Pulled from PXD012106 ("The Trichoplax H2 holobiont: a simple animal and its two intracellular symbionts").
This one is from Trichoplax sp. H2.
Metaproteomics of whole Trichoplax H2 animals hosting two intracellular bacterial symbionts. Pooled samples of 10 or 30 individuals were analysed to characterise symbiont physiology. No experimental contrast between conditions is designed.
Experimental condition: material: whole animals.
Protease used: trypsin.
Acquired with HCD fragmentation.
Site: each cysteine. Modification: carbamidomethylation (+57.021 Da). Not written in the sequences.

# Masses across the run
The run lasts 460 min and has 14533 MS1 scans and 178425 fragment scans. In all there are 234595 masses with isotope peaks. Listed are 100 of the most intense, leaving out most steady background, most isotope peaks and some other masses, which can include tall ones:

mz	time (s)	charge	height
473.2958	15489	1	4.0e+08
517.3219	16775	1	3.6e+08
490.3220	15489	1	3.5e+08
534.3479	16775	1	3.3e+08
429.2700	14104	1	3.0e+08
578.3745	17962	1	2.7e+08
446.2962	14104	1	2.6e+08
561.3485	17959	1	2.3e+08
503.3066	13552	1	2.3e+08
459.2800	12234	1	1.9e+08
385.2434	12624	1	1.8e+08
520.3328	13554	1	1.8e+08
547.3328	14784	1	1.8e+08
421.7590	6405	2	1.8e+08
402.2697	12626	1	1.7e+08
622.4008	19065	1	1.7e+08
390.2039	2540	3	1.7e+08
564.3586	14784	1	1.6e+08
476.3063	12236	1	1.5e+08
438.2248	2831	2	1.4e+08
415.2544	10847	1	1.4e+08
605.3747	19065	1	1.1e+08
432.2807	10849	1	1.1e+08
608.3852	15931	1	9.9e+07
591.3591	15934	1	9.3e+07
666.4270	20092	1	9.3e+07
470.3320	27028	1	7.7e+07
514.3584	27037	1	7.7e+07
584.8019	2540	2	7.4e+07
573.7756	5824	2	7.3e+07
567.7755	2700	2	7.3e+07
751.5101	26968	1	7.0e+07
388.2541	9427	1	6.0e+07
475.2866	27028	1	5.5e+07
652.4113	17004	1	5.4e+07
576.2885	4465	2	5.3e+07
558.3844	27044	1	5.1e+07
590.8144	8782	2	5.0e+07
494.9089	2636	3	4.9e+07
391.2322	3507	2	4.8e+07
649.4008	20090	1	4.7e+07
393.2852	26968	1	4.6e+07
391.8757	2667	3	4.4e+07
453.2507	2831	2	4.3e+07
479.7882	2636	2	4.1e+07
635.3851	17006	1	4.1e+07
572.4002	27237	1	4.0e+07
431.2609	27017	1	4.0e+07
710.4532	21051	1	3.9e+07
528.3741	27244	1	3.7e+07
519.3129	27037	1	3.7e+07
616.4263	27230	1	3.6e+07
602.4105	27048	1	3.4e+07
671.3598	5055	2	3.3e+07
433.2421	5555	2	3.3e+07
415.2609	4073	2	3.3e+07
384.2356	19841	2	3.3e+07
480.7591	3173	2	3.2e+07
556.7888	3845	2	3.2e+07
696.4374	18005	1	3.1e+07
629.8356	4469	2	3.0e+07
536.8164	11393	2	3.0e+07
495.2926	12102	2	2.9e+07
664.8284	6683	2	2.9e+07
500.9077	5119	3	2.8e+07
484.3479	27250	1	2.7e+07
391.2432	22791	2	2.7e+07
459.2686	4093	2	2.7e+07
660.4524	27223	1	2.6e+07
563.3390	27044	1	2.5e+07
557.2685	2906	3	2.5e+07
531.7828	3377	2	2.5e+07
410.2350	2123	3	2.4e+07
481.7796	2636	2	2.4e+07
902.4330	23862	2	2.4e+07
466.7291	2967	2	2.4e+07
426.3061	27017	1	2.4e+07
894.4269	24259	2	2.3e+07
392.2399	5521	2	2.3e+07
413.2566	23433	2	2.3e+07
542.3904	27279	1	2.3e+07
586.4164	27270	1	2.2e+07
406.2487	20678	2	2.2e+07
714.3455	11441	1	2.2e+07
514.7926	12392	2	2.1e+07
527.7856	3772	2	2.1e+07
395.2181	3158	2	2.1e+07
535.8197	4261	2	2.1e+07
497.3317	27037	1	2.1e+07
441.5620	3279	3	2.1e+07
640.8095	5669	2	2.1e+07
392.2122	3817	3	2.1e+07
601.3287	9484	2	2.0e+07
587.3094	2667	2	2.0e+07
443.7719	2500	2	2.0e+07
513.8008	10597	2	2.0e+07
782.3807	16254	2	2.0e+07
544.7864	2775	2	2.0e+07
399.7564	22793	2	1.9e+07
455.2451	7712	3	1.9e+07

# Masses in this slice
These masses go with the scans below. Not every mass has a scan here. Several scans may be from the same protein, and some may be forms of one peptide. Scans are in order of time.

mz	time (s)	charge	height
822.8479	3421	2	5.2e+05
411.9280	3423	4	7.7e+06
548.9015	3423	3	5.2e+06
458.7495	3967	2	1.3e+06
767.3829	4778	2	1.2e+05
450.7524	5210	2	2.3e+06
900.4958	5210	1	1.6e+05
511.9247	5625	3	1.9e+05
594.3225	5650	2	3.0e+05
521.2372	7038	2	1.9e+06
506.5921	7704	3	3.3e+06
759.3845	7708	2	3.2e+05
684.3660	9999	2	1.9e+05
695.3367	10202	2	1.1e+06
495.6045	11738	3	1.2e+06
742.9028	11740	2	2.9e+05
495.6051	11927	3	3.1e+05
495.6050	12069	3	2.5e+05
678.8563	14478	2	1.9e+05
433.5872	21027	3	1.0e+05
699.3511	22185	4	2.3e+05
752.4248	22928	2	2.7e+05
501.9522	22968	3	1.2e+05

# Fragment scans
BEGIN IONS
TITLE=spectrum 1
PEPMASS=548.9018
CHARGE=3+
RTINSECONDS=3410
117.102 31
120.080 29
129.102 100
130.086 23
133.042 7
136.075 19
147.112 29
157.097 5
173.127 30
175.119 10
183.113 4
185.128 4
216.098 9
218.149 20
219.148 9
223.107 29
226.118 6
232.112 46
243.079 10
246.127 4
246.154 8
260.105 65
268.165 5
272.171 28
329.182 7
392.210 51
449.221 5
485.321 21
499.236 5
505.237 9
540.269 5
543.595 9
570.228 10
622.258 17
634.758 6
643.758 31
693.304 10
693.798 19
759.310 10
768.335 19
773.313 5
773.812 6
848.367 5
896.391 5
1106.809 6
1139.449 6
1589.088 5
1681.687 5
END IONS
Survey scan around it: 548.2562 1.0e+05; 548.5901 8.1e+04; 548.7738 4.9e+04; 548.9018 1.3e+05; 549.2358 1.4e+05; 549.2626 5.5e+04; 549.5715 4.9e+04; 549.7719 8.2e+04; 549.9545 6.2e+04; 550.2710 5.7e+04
Peak assignments: y(1) +K 147.112, y(2) +A 218.149, y(6) 759.310, y(10) 1139.449, y(10)^2+ 570.228, y(11)^2+ +F 643.758, y(12)^2+ +V 693.304, y(13)^2+ +C 773.313, b(2) +VC 260.105, y(1)-H2O 129.102, y(1)-NH3 130.086, y(3)-H2O 329.182, y(11)-H2O^2+ 634.758, a(2) 232.112, immonium F 120.080, immonium C(cam) 133.042, y(13)^2+ iso1 773.812
Putative IDs:
  VCVFGDAHHCDEAK [0.99]

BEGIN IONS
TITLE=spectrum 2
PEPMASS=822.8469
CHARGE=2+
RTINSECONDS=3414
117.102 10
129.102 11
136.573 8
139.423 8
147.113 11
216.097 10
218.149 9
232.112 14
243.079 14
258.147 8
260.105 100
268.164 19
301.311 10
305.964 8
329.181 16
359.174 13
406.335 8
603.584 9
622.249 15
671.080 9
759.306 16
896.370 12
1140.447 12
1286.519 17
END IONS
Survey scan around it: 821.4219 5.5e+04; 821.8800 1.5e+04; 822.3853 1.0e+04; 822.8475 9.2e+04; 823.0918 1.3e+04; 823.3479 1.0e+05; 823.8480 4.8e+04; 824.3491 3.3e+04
Same neutral mass as scan 1, at another charge and at about the same time. Recurring here: scan 1's b(2), y(1), y(2) and y(6).
Peak assignments: y(1) +K 147.113, y(2) +A 218.149, y(5) +CDE 622.249, y(6) +H 759.306, y(7) +H 896.370, y(11) 1286.519, b(2) +VC 260.105, b(3) +V 359.174, y(1)-H2O 129.102, y(3)-H2O 329.181, a(2) 232.112
Putative IDs:
  VCVFGDAHHCDEAK [0.99]

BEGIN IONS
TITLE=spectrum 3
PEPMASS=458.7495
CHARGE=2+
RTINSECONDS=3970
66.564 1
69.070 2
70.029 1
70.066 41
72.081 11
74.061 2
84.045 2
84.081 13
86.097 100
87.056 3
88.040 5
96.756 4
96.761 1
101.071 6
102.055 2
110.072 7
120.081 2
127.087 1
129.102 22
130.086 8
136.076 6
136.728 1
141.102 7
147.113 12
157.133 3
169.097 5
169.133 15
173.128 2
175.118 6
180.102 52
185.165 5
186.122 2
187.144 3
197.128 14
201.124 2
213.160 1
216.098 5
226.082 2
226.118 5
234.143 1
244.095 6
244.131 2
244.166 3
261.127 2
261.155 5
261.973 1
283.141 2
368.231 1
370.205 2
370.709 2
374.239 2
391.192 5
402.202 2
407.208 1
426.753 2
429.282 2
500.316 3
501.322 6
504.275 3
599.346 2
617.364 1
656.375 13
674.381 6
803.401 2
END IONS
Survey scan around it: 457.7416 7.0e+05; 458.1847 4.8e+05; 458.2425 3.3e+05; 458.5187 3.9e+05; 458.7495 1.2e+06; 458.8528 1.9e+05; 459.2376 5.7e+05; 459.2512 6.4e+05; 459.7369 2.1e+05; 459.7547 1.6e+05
Peak assignments: y(1) +K 147.113, y(2) +N 261.155, y(3) +L 374.239, y(5) +PQ 599.346, y(6) +G 656.375, y(7) +M[Oxidation] 803.401, y(7)^2+ 402.202, b(2) +IM[Oxidation] 261.127, y(1)-H2O 129.102, y(1)-NH3 130.086, y(2)-NH3 244.131, y(7)-CH4SO^2+ 370.205, b(2)-CH4SO 197.128, p-CH4SO^2+ 426.753, internal-PQ 226.118, internal-GPQ 283.141, immonium P 70.066, immonium Q-NH3 84.045, immonium K-NH3 84.081, immonium L/I 86.097, immonium N 87.056, immonium Q 101.071
Putative IDs:
  IM[Oxidation]GPQLNK [0.99]
Apparently also in the isolation window: NEGLISER/2 at m/z 459.24, with y(1) 175.118, y(3) 391.192, y(4) 504.275, y(5) 617.364, y(6) 674.381

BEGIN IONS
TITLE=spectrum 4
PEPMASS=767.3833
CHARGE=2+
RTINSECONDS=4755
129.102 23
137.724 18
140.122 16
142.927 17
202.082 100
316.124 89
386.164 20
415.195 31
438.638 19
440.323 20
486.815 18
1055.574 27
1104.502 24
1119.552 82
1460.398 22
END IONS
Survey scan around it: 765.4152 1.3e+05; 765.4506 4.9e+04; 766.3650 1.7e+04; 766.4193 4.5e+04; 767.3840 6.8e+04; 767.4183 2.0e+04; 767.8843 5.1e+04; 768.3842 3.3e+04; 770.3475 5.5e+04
Peak assignments: y(10) 1119.552, b(2) +SN 202.082, b(3) +N 316.124, b(4) +V 415.195, y(1)-H2O 129.102, y(10)-CH4SO 1055.574
Putative IDs:
  SNNVPSM[Oxidation]DVDALKK [0.60]
  none of these [0.40]

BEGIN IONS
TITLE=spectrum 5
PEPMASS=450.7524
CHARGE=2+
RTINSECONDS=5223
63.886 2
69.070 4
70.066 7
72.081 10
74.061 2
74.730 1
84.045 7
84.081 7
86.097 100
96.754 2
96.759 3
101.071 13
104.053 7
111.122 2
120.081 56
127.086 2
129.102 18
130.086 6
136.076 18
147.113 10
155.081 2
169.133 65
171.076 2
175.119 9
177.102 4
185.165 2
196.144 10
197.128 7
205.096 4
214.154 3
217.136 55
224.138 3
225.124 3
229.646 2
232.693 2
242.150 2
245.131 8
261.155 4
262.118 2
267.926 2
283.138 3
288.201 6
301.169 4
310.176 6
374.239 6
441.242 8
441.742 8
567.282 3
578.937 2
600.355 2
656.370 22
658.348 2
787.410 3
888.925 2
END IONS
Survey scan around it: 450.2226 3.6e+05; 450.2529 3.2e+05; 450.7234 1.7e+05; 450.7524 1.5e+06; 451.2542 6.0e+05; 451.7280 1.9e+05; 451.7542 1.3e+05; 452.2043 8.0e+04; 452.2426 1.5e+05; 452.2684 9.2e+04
Relative to scan 3, the neutral mass is about 15.99 Da lighter. The peaks in common include that scan's y(1), y(2), y(3) and y(6). Shifted by that mass: that scan's b(2) to 245.131, y(7) to 787.410.
Peak assignments: y(1) +K 147.113, y(2) +N 261.155, y(3) +L 374.239, y(6) +GPQ 656.370, y(7) +M 787.410, b(2) +IM 245.131, y(1)-H2O 129.102, y(1)-NH3 130.086, a(2) 217.136, p-H2O^2+ 441.742, internal-GP-CO 127.086, internal-GP 155.081, internal-QL-CO 214.154, internal-QL 242.150, internal-GPQ 283.138, immonium P 70.066, immonium Q-NH3 84.045, immonium K-NH3 84.081, immonium L/I 86.097, immonium Q 101.071, immonium M 104.053
Putative IDs:
  IMGPQLNK [0.98]

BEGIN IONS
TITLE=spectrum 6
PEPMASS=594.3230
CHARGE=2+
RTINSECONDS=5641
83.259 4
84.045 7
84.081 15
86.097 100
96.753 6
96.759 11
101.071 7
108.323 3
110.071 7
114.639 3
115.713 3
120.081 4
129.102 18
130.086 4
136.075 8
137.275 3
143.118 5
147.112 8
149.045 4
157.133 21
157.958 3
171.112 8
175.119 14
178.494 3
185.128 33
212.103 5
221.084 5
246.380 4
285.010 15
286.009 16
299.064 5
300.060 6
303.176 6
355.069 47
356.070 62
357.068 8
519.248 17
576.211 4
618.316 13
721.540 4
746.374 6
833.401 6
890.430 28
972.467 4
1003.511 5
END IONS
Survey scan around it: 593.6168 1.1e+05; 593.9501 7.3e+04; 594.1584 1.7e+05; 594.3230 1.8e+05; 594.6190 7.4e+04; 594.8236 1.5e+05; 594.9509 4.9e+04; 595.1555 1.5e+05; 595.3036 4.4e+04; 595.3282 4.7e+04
Peak assignments: y(1) +R 175.119, y(2) +Q 303.176, y(4) +SE 519.248, y(5) +V 618.316, y(6) +Q 746.374, y(7) +S 833.401, y(8) +G 890.430, y(9) +I 1003.511, b(2) +LA 185.128, a(2) 157.133, internal-IG-CO 143.118, internal-IG 171.112, immonium E-H2O 84.045, immonium L/I 86.097, immonium Q 101.071
Putative IDs:
  LAIGSQVSEQR [0.99]

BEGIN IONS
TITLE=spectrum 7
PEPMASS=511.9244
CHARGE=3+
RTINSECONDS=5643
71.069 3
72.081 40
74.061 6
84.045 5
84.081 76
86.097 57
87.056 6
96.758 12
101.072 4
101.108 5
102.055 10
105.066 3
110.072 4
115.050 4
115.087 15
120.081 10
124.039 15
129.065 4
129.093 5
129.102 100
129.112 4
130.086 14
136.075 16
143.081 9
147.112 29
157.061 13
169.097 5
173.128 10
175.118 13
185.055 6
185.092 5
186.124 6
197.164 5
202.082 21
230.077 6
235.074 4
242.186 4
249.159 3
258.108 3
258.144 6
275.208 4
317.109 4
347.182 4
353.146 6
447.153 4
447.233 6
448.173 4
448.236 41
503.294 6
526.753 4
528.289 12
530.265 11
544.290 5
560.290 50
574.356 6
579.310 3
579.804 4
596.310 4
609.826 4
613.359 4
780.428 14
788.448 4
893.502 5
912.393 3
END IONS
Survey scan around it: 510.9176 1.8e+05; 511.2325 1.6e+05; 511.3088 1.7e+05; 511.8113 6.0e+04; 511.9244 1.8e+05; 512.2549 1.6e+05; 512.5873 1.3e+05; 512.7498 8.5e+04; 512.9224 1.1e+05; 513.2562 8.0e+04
Peak assignments: y(1) +K 147.112, y(1)^2+ 74.061, y(2) +K 275.208, y(5) +DAL 574.356, y(7) +DV 788.448, y(10)^2+ +PSM[Oxidation] 560.290, y(11)^2+ +V 609.826, b(2) +SN 202.082, y(1)-H2O 129.102, y(1)-NH3 130.086, y(10)-CH4SO^2+ 528.289, b(2)-NH3 185.055, internal-PSM[Oxidation]D 447.153, immonium V 72.081, immonium K-NH3 84.081, immonium L/I 86.097, immonium N 87.056, immonium K 101.108
Putative IDs:
  SNNVPSM[Oxidation]DVDALKK [0.99]

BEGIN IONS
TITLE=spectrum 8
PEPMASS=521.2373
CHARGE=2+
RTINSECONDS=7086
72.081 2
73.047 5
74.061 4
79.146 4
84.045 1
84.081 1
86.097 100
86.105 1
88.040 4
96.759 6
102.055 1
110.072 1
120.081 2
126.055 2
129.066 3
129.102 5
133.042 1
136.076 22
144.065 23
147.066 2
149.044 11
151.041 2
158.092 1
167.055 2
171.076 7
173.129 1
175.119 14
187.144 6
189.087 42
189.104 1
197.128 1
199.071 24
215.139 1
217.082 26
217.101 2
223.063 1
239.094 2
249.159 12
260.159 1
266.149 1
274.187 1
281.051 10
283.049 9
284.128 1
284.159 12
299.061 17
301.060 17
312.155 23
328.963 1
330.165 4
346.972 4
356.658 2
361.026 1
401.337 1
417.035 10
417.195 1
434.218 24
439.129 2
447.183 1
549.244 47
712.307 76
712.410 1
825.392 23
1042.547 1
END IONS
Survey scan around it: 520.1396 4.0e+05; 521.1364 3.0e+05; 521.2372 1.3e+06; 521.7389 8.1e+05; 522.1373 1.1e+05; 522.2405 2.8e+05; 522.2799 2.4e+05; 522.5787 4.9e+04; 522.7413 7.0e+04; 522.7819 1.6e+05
Peak assignments: y(1) +R 175.119, y(2) +V 274.187, y(3) +C 434.218, y(4) +D 549.244, y(5) +Y 712.307, y(5)^2+ 356.658, y(6) +L 825.392, b(2) +DT 217.082, b(3) +L 330.165, y(1)-NH3 158.092, y(3)-NH3 417.195, b(2)-H2O 199.071, b(3)-H2O 312.155, a(1) 88.040, a(2) 189.087, internal-TL-CO 187.144, internal-TL-H2O 197.128, internal-TL 215.139, internal-YDC 439.129, immonium V 72.081, immonium T 74.061, immonium L/I 86.097, immonium C(cam) 133.042, immonium Y 136.076
Putative IDs:
  DTLYDCVR [0.99]

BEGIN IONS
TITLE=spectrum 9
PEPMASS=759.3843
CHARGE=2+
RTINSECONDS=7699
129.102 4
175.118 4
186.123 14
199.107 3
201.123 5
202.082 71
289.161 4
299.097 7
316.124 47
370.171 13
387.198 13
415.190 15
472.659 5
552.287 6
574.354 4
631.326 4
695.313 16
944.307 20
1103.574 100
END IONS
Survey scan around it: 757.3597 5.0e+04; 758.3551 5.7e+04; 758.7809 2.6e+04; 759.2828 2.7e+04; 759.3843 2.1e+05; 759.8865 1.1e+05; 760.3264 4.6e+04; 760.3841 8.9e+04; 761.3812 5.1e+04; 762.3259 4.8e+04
Compared with scan 7, the neutral mass is about 16.00 Da lighter. The peaks in common include scan 7's b(2) and y(5). Moved by the same mass, divided by the ion's charge: that scan's y(10)^2+ to 552.287.
Peak assignments: y(5) 574.354, y(10) 1103.574, y(10)^2+ 552.287, b(2) +SN 202.082, b(3) +N 316.124, b(4) +V 415.190, y(1)-H2O 129.102, b(3)-NH3 299.097, a(4) 387.198
Putative IDs:
  SNNVPSMDVDALKK [0.90]

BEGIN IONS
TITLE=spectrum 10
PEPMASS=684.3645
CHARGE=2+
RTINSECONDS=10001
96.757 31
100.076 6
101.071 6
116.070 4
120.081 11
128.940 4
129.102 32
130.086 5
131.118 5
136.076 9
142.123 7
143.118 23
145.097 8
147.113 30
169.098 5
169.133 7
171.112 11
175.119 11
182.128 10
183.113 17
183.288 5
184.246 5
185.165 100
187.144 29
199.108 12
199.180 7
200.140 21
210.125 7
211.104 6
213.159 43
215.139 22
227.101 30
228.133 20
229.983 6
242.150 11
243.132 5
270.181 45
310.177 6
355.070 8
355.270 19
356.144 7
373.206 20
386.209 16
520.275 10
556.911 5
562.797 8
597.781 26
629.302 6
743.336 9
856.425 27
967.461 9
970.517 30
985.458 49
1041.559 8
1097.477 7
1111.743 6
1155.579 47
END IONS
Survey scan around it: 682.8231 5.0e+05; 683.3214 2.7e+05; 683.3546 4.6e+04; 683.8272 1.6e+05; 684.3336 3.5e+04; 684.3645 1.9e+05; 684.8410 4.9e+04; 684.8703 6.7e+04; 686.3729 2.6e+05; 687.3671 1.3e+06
Peak assignments: y(1) +R 175.119, y(4) +GPG 386.209, y(6) +NE 629.302, y(7) +N 743.336, y(8) +L 856.425, y(9) +E 985.458, y(11) +GI 1155.579, b(2) +IV 213.159, b(3) +G 270.181, y(9)-H2O 967.461, a(2) 185.165
Putative IDs:
  IVGIELNNEGPGR [0.99]

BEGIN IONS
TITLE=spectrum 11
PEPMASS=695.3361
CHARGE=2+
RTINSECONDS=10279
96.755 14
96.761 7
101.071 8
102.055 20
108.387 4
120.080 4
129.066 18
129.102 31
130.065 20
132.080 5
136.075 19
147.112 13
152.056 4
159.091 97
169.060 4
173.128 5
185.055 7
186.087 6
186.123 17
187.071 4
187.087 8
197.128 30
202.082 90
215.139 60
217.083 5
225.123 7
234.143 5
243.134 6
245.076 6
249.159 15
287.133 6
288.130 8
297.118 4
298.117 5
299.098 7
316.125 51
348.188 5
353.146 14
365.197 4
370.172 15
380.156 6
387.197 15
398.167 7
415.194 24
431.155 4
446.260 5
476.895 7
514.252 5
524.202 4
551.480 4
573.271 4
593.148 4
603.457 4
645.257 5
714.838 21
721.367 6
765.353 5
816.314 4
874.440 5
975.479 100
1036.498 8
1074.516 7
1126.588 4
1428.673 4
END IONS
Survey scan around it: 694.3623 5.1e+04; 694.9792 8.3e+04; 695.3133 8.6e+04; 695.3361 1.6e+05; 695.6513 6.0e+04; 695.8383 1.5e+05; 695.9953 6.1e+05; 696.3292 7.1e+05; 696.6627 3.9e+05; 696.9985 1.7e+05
Against scan 9, this peptide measures about 128.10 Da lighter. Shared peaks include that scan's b(2), b(3) and b(4). Moved by the same mass: that scan's y(5) to 446.260 (y(4) here), y(10) to 975.479 (y(9) here).
Peak assignments: y(1) +K 147.112, y(4) +DAL 446.260, y(9) 975.479, b(2) +SN 202.082, b(3) +N 316.125, b(4) +V 415.194, y(1)-H2O 129.102, y(7)-H2O^2+ 387.197, b(2)-NH3 185.055, b(3)-H2O 298.117, b(3)-NH3 299.098, b(4)-NH3 398.167, a(3) 288.130, internal-PSMD 431.155, internal-PSMDVD 645.257
Putative IDs:
  SNNVPSMDVDALK [0.90]
Apparently also in the isolation window: EIEGQTPADAEAHFLENSK/3 at m/z 696.00, with y(2) 234.143, b(2) 243.134, y(3) 348.188, y(7) 874.440, y(9) 1074.516, y(13) 1428.673

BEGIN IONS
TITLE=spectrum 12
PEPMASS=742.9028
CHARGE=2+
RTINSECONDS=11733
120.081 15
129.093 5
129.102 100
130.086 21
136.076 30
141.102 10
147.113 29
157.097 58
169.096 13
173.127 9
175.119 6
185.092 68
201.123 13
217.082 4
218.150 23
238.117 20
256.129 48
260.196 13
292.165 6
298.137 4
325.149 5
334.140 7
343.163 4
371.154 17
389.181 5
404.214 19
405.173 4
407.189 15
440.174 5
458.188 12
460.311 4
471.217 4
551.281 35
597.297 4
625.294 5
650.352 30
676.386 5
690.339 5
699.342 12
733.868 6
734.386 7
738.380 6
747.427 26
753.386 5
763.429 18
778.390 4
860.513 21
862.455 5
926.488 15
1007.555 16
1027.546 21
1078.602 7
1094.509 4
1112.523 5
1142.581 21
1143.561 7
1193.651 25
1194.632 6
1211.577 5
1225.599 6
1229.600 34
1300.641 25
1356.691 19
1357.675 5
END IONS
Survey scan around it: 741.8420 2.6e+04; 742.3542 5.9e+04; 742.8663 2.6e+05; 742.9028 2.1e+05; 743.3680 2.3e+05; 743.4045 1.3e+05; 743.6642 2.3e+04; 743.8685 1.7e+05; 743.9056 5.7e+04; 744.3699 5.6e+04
Peak assignments: y(1) +K 147.113, y(2) +I 260.196, y(4) +SL 460.311, y(6) +SE 676.386, y(7) +A 747.427, y(8) +I 860.513, y(10) +AF 1078.602, y(11) +D 1193.651, y(12) +Y 1356.691, b(2) +KY 292.165, b(3) +D 407.189, b(5) +AF 625.294, b(6) +I 738.380, b(10) 1112.523, b(11) +L 1225.599, y(1)-H2O 129.102, y(1)-NH3 130.086, b(3)-H2O 389.181, b(10)-H2O 1094.509, a(5) 597.297, p-NH3^2+ 734.386, internal-DAF 334.140, immonium F 120.081, immonium Y 136.076
Putative IDs:
  KYDAFIASESLIK [0.99]
Apparently also in the isolation window: SPASDTYIVFGEAK/2 at m/z 742.87, with b(2) 185.092, y(2) 218.150, b(3) 256.129, b(4) 343.163, y(4) 404.214, b(5) 458.188, y(5) 551.281, y(6) 650.352, y(7) 763.429, y(9) 1027.546, y(11) 1229.600, y(12) 1300.641

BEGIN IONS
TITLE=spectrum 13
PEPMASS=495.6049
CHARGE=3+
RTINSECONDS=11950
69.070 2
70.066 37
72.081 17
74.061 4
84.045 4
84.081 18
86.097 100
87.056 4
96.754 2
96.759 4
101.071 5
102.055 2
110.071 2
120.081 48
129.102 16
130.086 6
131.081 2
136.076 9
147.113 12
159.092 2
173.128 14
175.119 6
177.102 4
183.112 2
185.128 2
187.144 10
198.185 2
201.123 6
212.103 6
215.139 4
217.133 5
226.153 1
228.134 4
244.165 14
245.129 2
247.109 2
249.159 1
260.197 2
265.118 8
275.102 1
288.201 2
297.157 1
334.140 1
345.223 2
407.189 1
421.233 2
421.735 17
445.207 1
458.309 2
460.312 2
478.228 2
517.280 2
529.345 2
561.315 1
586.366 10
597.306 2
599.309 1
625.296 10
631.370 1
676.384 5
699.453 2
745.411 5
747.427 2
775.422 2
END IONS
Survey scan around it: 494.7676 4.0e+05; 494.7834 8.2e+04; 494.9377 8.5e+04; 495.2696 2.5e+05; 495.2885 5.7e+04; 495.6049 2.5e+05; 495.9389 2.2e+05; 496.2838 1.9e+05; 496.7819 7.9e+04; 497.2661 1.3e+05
The same neutral mass as scan 12, in a different charge state, but 4 min later. Recurring here: scan 12's b(3), b(5), y(1), y(2), y(4), y(6) and y(7).
Peak assignments: y(1) +K 147.113, y(1)^2+ 74.061, y(2) +I 260.197, y(3)^2+ +L 187.144, y(4) +S 460.312, y(6) +SE 676.384, y(7) +A 747.427, b(3) +KYD 407.189, b(4) +A 478.228, b(5) +F 625.296, y(1)-H2O 129.102, y(1)-NH3 130.086, a(5) 597.306, internal-SL-CO 173.128, internal-SL-H2O 183.112, internal-IA 185.128, internal-SL 201.123, internal-DAF 334.140, immonium E-H2O 84.045, immonium K-NH3 84.081, immonium L/I 86.097, immonium E 102.055, immonium F 120.081, immonium Y 136.076
Putative IDs:
  KYDAFIASESLIK [0.99]
Apparently also in the isolation window: EYLGAILGR/2 at m/z 496.28, with y(1) 175.119, y(3) 345.223, y(4) 458.309, y(5) 529.345, y(6) 586.366, y(7) 699.453

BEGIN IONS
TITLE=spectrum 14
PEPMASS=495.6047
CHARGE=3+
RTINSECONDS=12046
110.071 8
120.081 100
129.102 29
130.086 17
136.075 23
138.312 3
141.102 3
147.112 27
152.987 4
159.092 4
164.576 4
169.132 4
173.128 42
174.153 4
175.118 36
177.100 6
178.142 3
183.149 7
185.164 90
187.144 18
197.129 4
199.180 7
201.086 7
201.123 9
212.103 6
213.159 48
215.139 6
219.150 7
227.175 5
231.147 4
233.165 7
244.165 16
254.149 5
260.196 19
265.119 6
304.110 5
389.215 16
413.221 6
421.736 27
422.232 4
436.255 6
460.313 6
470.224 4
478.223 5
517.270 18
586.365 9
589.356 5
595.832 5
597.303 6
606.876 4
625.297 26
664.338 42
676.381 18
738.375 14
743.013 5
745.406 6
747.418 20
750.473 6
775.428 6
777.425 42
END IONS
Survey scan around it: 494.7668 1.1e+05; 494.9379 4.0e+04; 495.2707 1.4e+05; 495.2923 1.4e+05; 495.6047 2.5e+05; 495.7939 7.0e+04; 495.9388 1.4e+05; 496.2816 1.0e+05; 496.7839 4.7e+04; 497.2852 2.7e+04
Same precursor as scan 13, but 2 min later. Recurring here: that scan's b(4), b(5), y(1), y(2), y(3)^2+, y(4), y(6) and y(7).
Peak assignments: y(1) +K 147.112, y(2) +I 260.196, y(3)^2+ +L 187.144, y(4) +S 460.313, y(5) +E 589.356, y(6) +S 676.381, y(7) +A 747.418, b(4) 478.223, b(5) +F 625.297, b(6) +I 738.375, y(1)-H2O 129.102, y(1)-NH3 130.086, a(5) 597.303, internal-SES 304.110, immonium F 120.081, immonium Y 136.075
Putative IDs:
  KYDAFIASESLIK [0.99]
Apparently also in the isolation window: VLLFQVDR/2 at m/z 495.29, with y(1) 175.118, b(2) 213.159, y(3) 389.215, y(4) 517.270, y(5) 664.338, y(6) 777.425

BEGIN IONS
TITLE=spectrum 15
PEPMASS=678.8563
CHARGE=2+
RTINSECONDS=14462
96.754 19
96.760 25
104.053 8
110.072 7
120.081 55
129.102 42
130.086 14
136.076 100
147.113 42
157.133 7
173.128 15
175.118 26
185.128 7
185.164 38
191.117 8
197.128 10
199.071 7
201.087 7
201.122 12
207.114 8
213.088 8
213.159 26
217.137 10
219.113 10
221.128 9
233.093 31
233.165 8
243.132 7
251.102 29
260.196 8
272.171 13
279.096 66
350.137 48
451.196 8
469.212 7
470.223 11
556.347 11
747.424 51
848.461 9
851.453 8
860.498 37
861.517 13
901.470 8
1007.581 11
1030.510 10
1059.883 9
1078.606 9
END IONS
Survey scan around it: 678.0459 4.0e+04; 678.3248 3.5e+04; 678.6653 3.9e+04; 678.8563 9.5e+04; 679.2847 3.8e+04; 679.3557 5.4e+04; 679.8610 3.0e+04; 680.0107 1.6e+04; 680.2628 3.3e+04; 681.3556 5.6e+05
Compared with scan 12, the neutral mass is about 128.09 Da lighter. Recurring here: scan 12's y(1), y(2), y(7), y(8) and y(10). Shifted by that mass: that scan's b(3) to 279.096 (b(2) here).
Peak assignments: y(1) +K 147.113, y(2) +I 260.196, y(7) 747.424, y(8) +I 860.498, y(9) +F 1007.581, y(10) +A 1078.606, b(2) +YD 279.096, b(3) +A 350.137, y(1)-H2O 129.102, y(1)-NH3 130.086, a(2) 251.102, internal-IA-CO 157.133, internal-SL-CO 173.128, internal-IA 185.128, internal-AF-CO 191.117, internal-SL 201.122, internal-AF 219.113, immonium F 120.081, immonium Y 136.076
Putative IDs:
  YDAFIASESLIK [0.99]

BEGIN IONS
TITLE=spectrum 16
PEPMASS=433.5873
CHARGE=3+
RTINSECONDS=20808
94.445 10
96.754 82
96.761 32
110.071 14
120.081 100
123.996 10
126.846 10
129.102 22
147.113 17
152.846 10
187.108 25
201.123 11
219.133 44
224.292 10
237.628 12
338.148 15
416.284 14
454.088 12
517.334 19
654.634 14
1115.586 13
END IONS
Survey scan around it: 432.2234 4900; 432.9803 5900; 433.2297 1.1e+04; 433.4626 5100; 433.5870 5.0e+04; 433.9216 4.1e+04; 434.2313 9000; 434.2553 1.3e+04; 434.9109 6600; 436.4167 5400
Peak assignments: none
Putative IDs: no confident match

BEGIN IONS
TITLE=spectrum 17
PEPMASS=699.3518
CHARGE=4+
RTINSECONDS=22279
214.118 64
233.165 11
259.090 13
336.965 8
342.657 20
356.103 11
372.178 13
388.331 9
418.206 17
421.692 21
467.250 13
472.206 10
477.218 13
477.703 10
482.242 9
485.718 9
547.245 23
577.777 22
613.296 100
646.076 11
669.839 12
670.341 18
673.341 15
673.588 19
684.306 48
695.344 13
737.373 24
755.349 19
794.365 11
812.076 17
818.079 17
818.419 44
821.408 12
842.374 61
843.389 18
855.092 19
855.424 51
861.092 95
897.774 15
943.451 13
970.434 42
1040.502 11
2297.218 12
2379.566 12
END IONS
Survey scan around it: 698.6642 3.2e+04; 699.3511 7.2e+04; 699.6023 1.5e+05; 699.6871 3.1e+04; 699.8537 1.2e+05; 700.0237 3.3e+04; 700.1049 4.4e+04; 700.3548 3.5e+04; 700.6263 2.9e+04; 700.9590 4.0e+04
Peak assignments: none
Putative IDs: no reliable match

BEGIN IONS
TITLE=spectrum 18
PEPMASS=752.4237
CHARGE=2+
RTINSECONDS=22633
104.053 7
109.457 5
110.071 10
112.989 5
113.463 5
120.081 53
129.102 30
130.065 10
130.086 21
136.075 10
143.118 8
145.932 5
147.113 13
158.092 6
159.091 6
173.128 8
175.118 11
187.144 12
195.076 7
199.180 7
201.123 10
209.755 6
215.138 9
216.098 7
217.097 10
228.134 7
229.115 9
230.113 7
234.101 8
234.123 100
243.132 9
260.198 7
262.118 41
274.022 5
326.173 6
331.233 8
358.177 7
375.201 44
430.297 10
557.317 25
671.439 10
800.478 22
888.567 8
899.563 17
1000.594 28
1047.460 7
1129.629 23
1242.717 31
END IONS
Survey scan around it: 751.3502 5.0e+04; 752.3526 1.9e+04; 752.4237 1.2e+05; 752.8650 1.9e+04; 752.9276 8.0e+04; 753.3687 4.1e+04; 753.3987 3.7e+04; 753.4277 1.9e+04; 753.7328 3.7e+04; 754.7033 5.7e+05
Peak assignments: y(1) +K 147.113, y(2) +L 260.198, y(3) +A 331.233, y(4) +V 430.297, y(6) +LQ 671.439, y(7) +E 800.478, y(8) +V 899.563, y(9) +T 1000.594, y(10) +E 1129.629, y(11) +L 1242.717, b(2) +NF 262.118, b(3) +L 375.201, y(1)-H2O 129.102, y(1)-NH3 130.086, b(3)-NH3 358.177, a(2) 234.123, internal-TV-CO 173.128, internal-TV 201.123, internal-LE-CO 215.138, internal-QV 228.134, internal-VE 229.115, internal-LE 243.132, immonium F 120.081
Putative IDs:
  NFLETVELQVALK [0.99]

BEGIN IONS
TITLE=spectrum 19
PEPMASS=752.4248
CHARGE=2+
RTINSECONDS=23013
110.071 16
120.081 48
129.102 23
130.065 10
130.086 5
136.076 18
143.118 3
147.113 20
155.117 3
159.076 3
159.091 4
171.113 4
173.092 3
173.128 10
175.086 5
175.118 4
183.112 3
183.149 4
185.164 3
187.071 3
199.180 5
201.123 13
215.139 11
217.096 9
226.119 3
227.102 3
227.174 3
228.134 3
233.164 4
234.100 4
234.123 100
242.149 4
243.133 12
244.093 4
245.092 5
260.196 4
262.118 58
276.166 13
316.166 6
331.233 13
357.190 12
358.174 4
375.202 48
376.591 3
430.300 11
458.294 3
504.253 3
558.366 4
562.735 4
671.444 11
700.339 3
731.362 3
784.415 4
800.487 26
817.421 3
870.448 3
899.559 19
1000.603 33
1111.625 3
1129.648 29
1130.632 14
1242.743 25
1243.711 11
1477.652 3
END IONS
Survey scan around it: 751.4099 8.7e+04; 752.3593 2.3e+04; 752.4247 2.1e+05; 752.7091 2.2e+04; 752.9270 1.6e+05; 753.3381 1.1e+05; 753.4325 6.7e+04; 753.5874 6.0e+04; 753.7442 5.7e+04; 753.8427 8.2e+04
The same precursor as scan 18, but 6 min later. The peaks in common include scan 18's y(3), y(4), y(6), y(7), y(8), y(9), y(10) and y(11).
Peak assignments: y(1) +K 147.113, y(2) +L 260.196, y(3) +A 331.233, y(4) +V 430.300, y(5) +Q 558.366, y(6) +L 671.444, y(7) +E 800.487, y(8) +V 899.559, y(9) +T 1000.603, y(10) +E 1129.648, y(11) +L 1242.743, b(2) +NF 262.118, b(3) +L 375.202, b(4) +E 504.253, y(1)-H2O 129.102, y(1)-NH3 130.086, y(10)-H2O 1111.625, b(2)-NH3 245.092, b(3)-H2O 357.190, b(3)-NH3 358.174, a(2) 234.123, internal-VA-CO 143.118, internal-VA 171.113, internal-TV-CO 173.128, internal-TV-H2O 183.112, internal-TV 201.123, internal-LE-CO 215.139, internal-QV 228.134, internal-LQ 242.149, internal-LE 243.133, immonium F 120.081
Putative IDs:
  NFLETVELQVALK [0.99]

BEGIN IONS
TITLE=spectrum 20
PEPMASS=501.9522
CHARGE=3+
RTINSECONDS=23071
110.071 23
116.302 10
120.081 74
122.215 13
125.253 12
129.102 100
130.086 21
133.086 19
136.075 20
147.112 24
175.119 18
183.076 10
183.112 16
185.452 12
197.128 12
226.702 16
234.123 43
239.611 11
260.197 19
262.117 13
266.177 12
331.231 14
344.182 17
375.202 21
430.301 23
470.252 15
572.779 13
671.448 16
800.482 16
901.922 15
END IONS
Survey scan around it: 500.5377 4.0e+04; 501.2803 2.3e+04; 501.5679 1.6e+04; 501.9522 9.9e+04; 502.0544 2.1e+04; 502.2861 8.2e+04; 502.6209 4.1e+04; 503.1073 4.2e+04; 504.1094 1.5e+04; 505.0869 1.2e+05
Same neutral mass as scan 19, at another charge. Shared peaks include scan 19's b(2), b(3), y(1), y(2), y(3), y(4), y(6) and y(7).
Peak assignments: y(1) +K 147.112, y(2) +L 260.197, y(3) +A 331.231, y(4) +V 430.301, y(6) +LQ 671.448, y(7) +E 800.482, b(2) +NF 262.117, b(3) +L 375.202, y(1)-H2O 129.102, y(1)-NH3 130.086, a(2) 234.123, internal-LET 344.182, immonium F 120.081
Putative IDs:
  NFLETVELQVALK [0.99]

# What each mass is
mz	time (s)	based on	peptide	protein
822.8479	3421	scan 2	VCVFGDAHHCDEAK	Large ribosomal subunit protein uL1 (B3RRK5)
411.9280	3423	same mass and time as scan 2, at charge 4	VCVFGDAHHCDEAK	Large ribosomal subunit protein uL1 (B3RRK5)
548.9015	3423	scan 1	VCVFGDAHHCDEAK	Large ribosomal subunit protein uL1 (B3RRK5)
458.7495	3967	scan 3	IM[Oxidation]GPQLNK	Large ribosomal subunit protein uL1 (B3RRK5)
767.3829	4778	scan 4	SNNVPSM[Oxidation]DVDALKK (uncertain)	Large ribosomal subunit protein uL1 (B3RRK5), if the peptide is right
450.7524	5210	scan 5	IMGPQLNK	Large ribosomal subunit protein uL1 (B3RRK5)
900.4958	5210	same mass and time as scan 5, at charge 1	IMGPQLNK	Large ribosomal subunit protein uL1 (B3RRK5)
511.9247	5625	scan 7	SNNVPSM[Oxidation]DVDALKK	Large ribosomal subunit protein uL1 (B3RRK5)
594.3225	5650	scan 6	LAIGSQVSEQR	DNA replication licensing factor MCM5 (B3S0P8)
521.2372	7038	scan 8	DTLYDCVR	Large ribosomal subunit protein uL1 (B3RRK5)
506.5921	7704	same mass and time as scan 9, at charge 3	SNNVPSMDVDALKK	Large ribosomal subunit protein uL1 (B3RRK5)
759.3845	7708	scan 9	SNNVPSMDVDALKK	Large ribosomal subunit protein uL1 (B3RRK5)
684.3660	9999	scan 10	IVGIELNNEGPGR	DNA replication licensing factor MCM5 (B3S0P8)
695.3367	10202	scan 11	SNNVPSMDVDALK	Large ribosomal subunit protein uL1 (B3RRK5)
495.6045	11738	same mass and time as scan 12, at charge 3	KYDAFIASESLIK	Large ribosomal subunit protein uL1 (B3RRK5)
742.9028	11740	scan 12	KYDAFIASESLIK	Large ribosomal subunit protein uL1 (B3RRK5)
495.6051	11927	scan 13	KYDAFIASESLIK	Large ribosomal subunit protein uL1 (B3RRK5)
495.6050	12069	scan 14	KYDAFIASESLIK	Large ribosomal subunit protein uL1 (B3RRK5)
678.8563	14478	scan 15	YDAFIASESLIK	Large ribosomal subunit protein uL1 (B3RRK5)
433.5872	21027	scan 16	no label	-
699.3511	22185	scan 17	no label	-
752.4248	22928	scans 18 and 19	NFLETVELQVALK	Large ribosomal subunit protein uL1 (B3RRK5)
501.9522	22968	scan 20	NFLETVELQVALK	Large ribosomal subunit protein uL1 (B3RRK5)

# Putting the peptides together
- Scans 1, 2, 3, 5, 7, 8, 9, 11, 12, 13, 14, 15, 18, 19 and 20: 8 peptides of Large ribosomal subunit protein uL1 (TRIADDRAFT_63100, B3RRK5, Trichoplax adhaerens). These scans cover residues 7-14, 26-38, 64-91, 105-117 and 122-129 of its 216 residues. Scan 4 may belong here too.
- Scans 6 and 10: 2 peptides of DNA replication licensing factor MCM5 (TRIADDRAFT_50365, B3S0P8, Trichoplax adhaerens). These scans cover residues 289-301 and 676-686 of its 727 residues.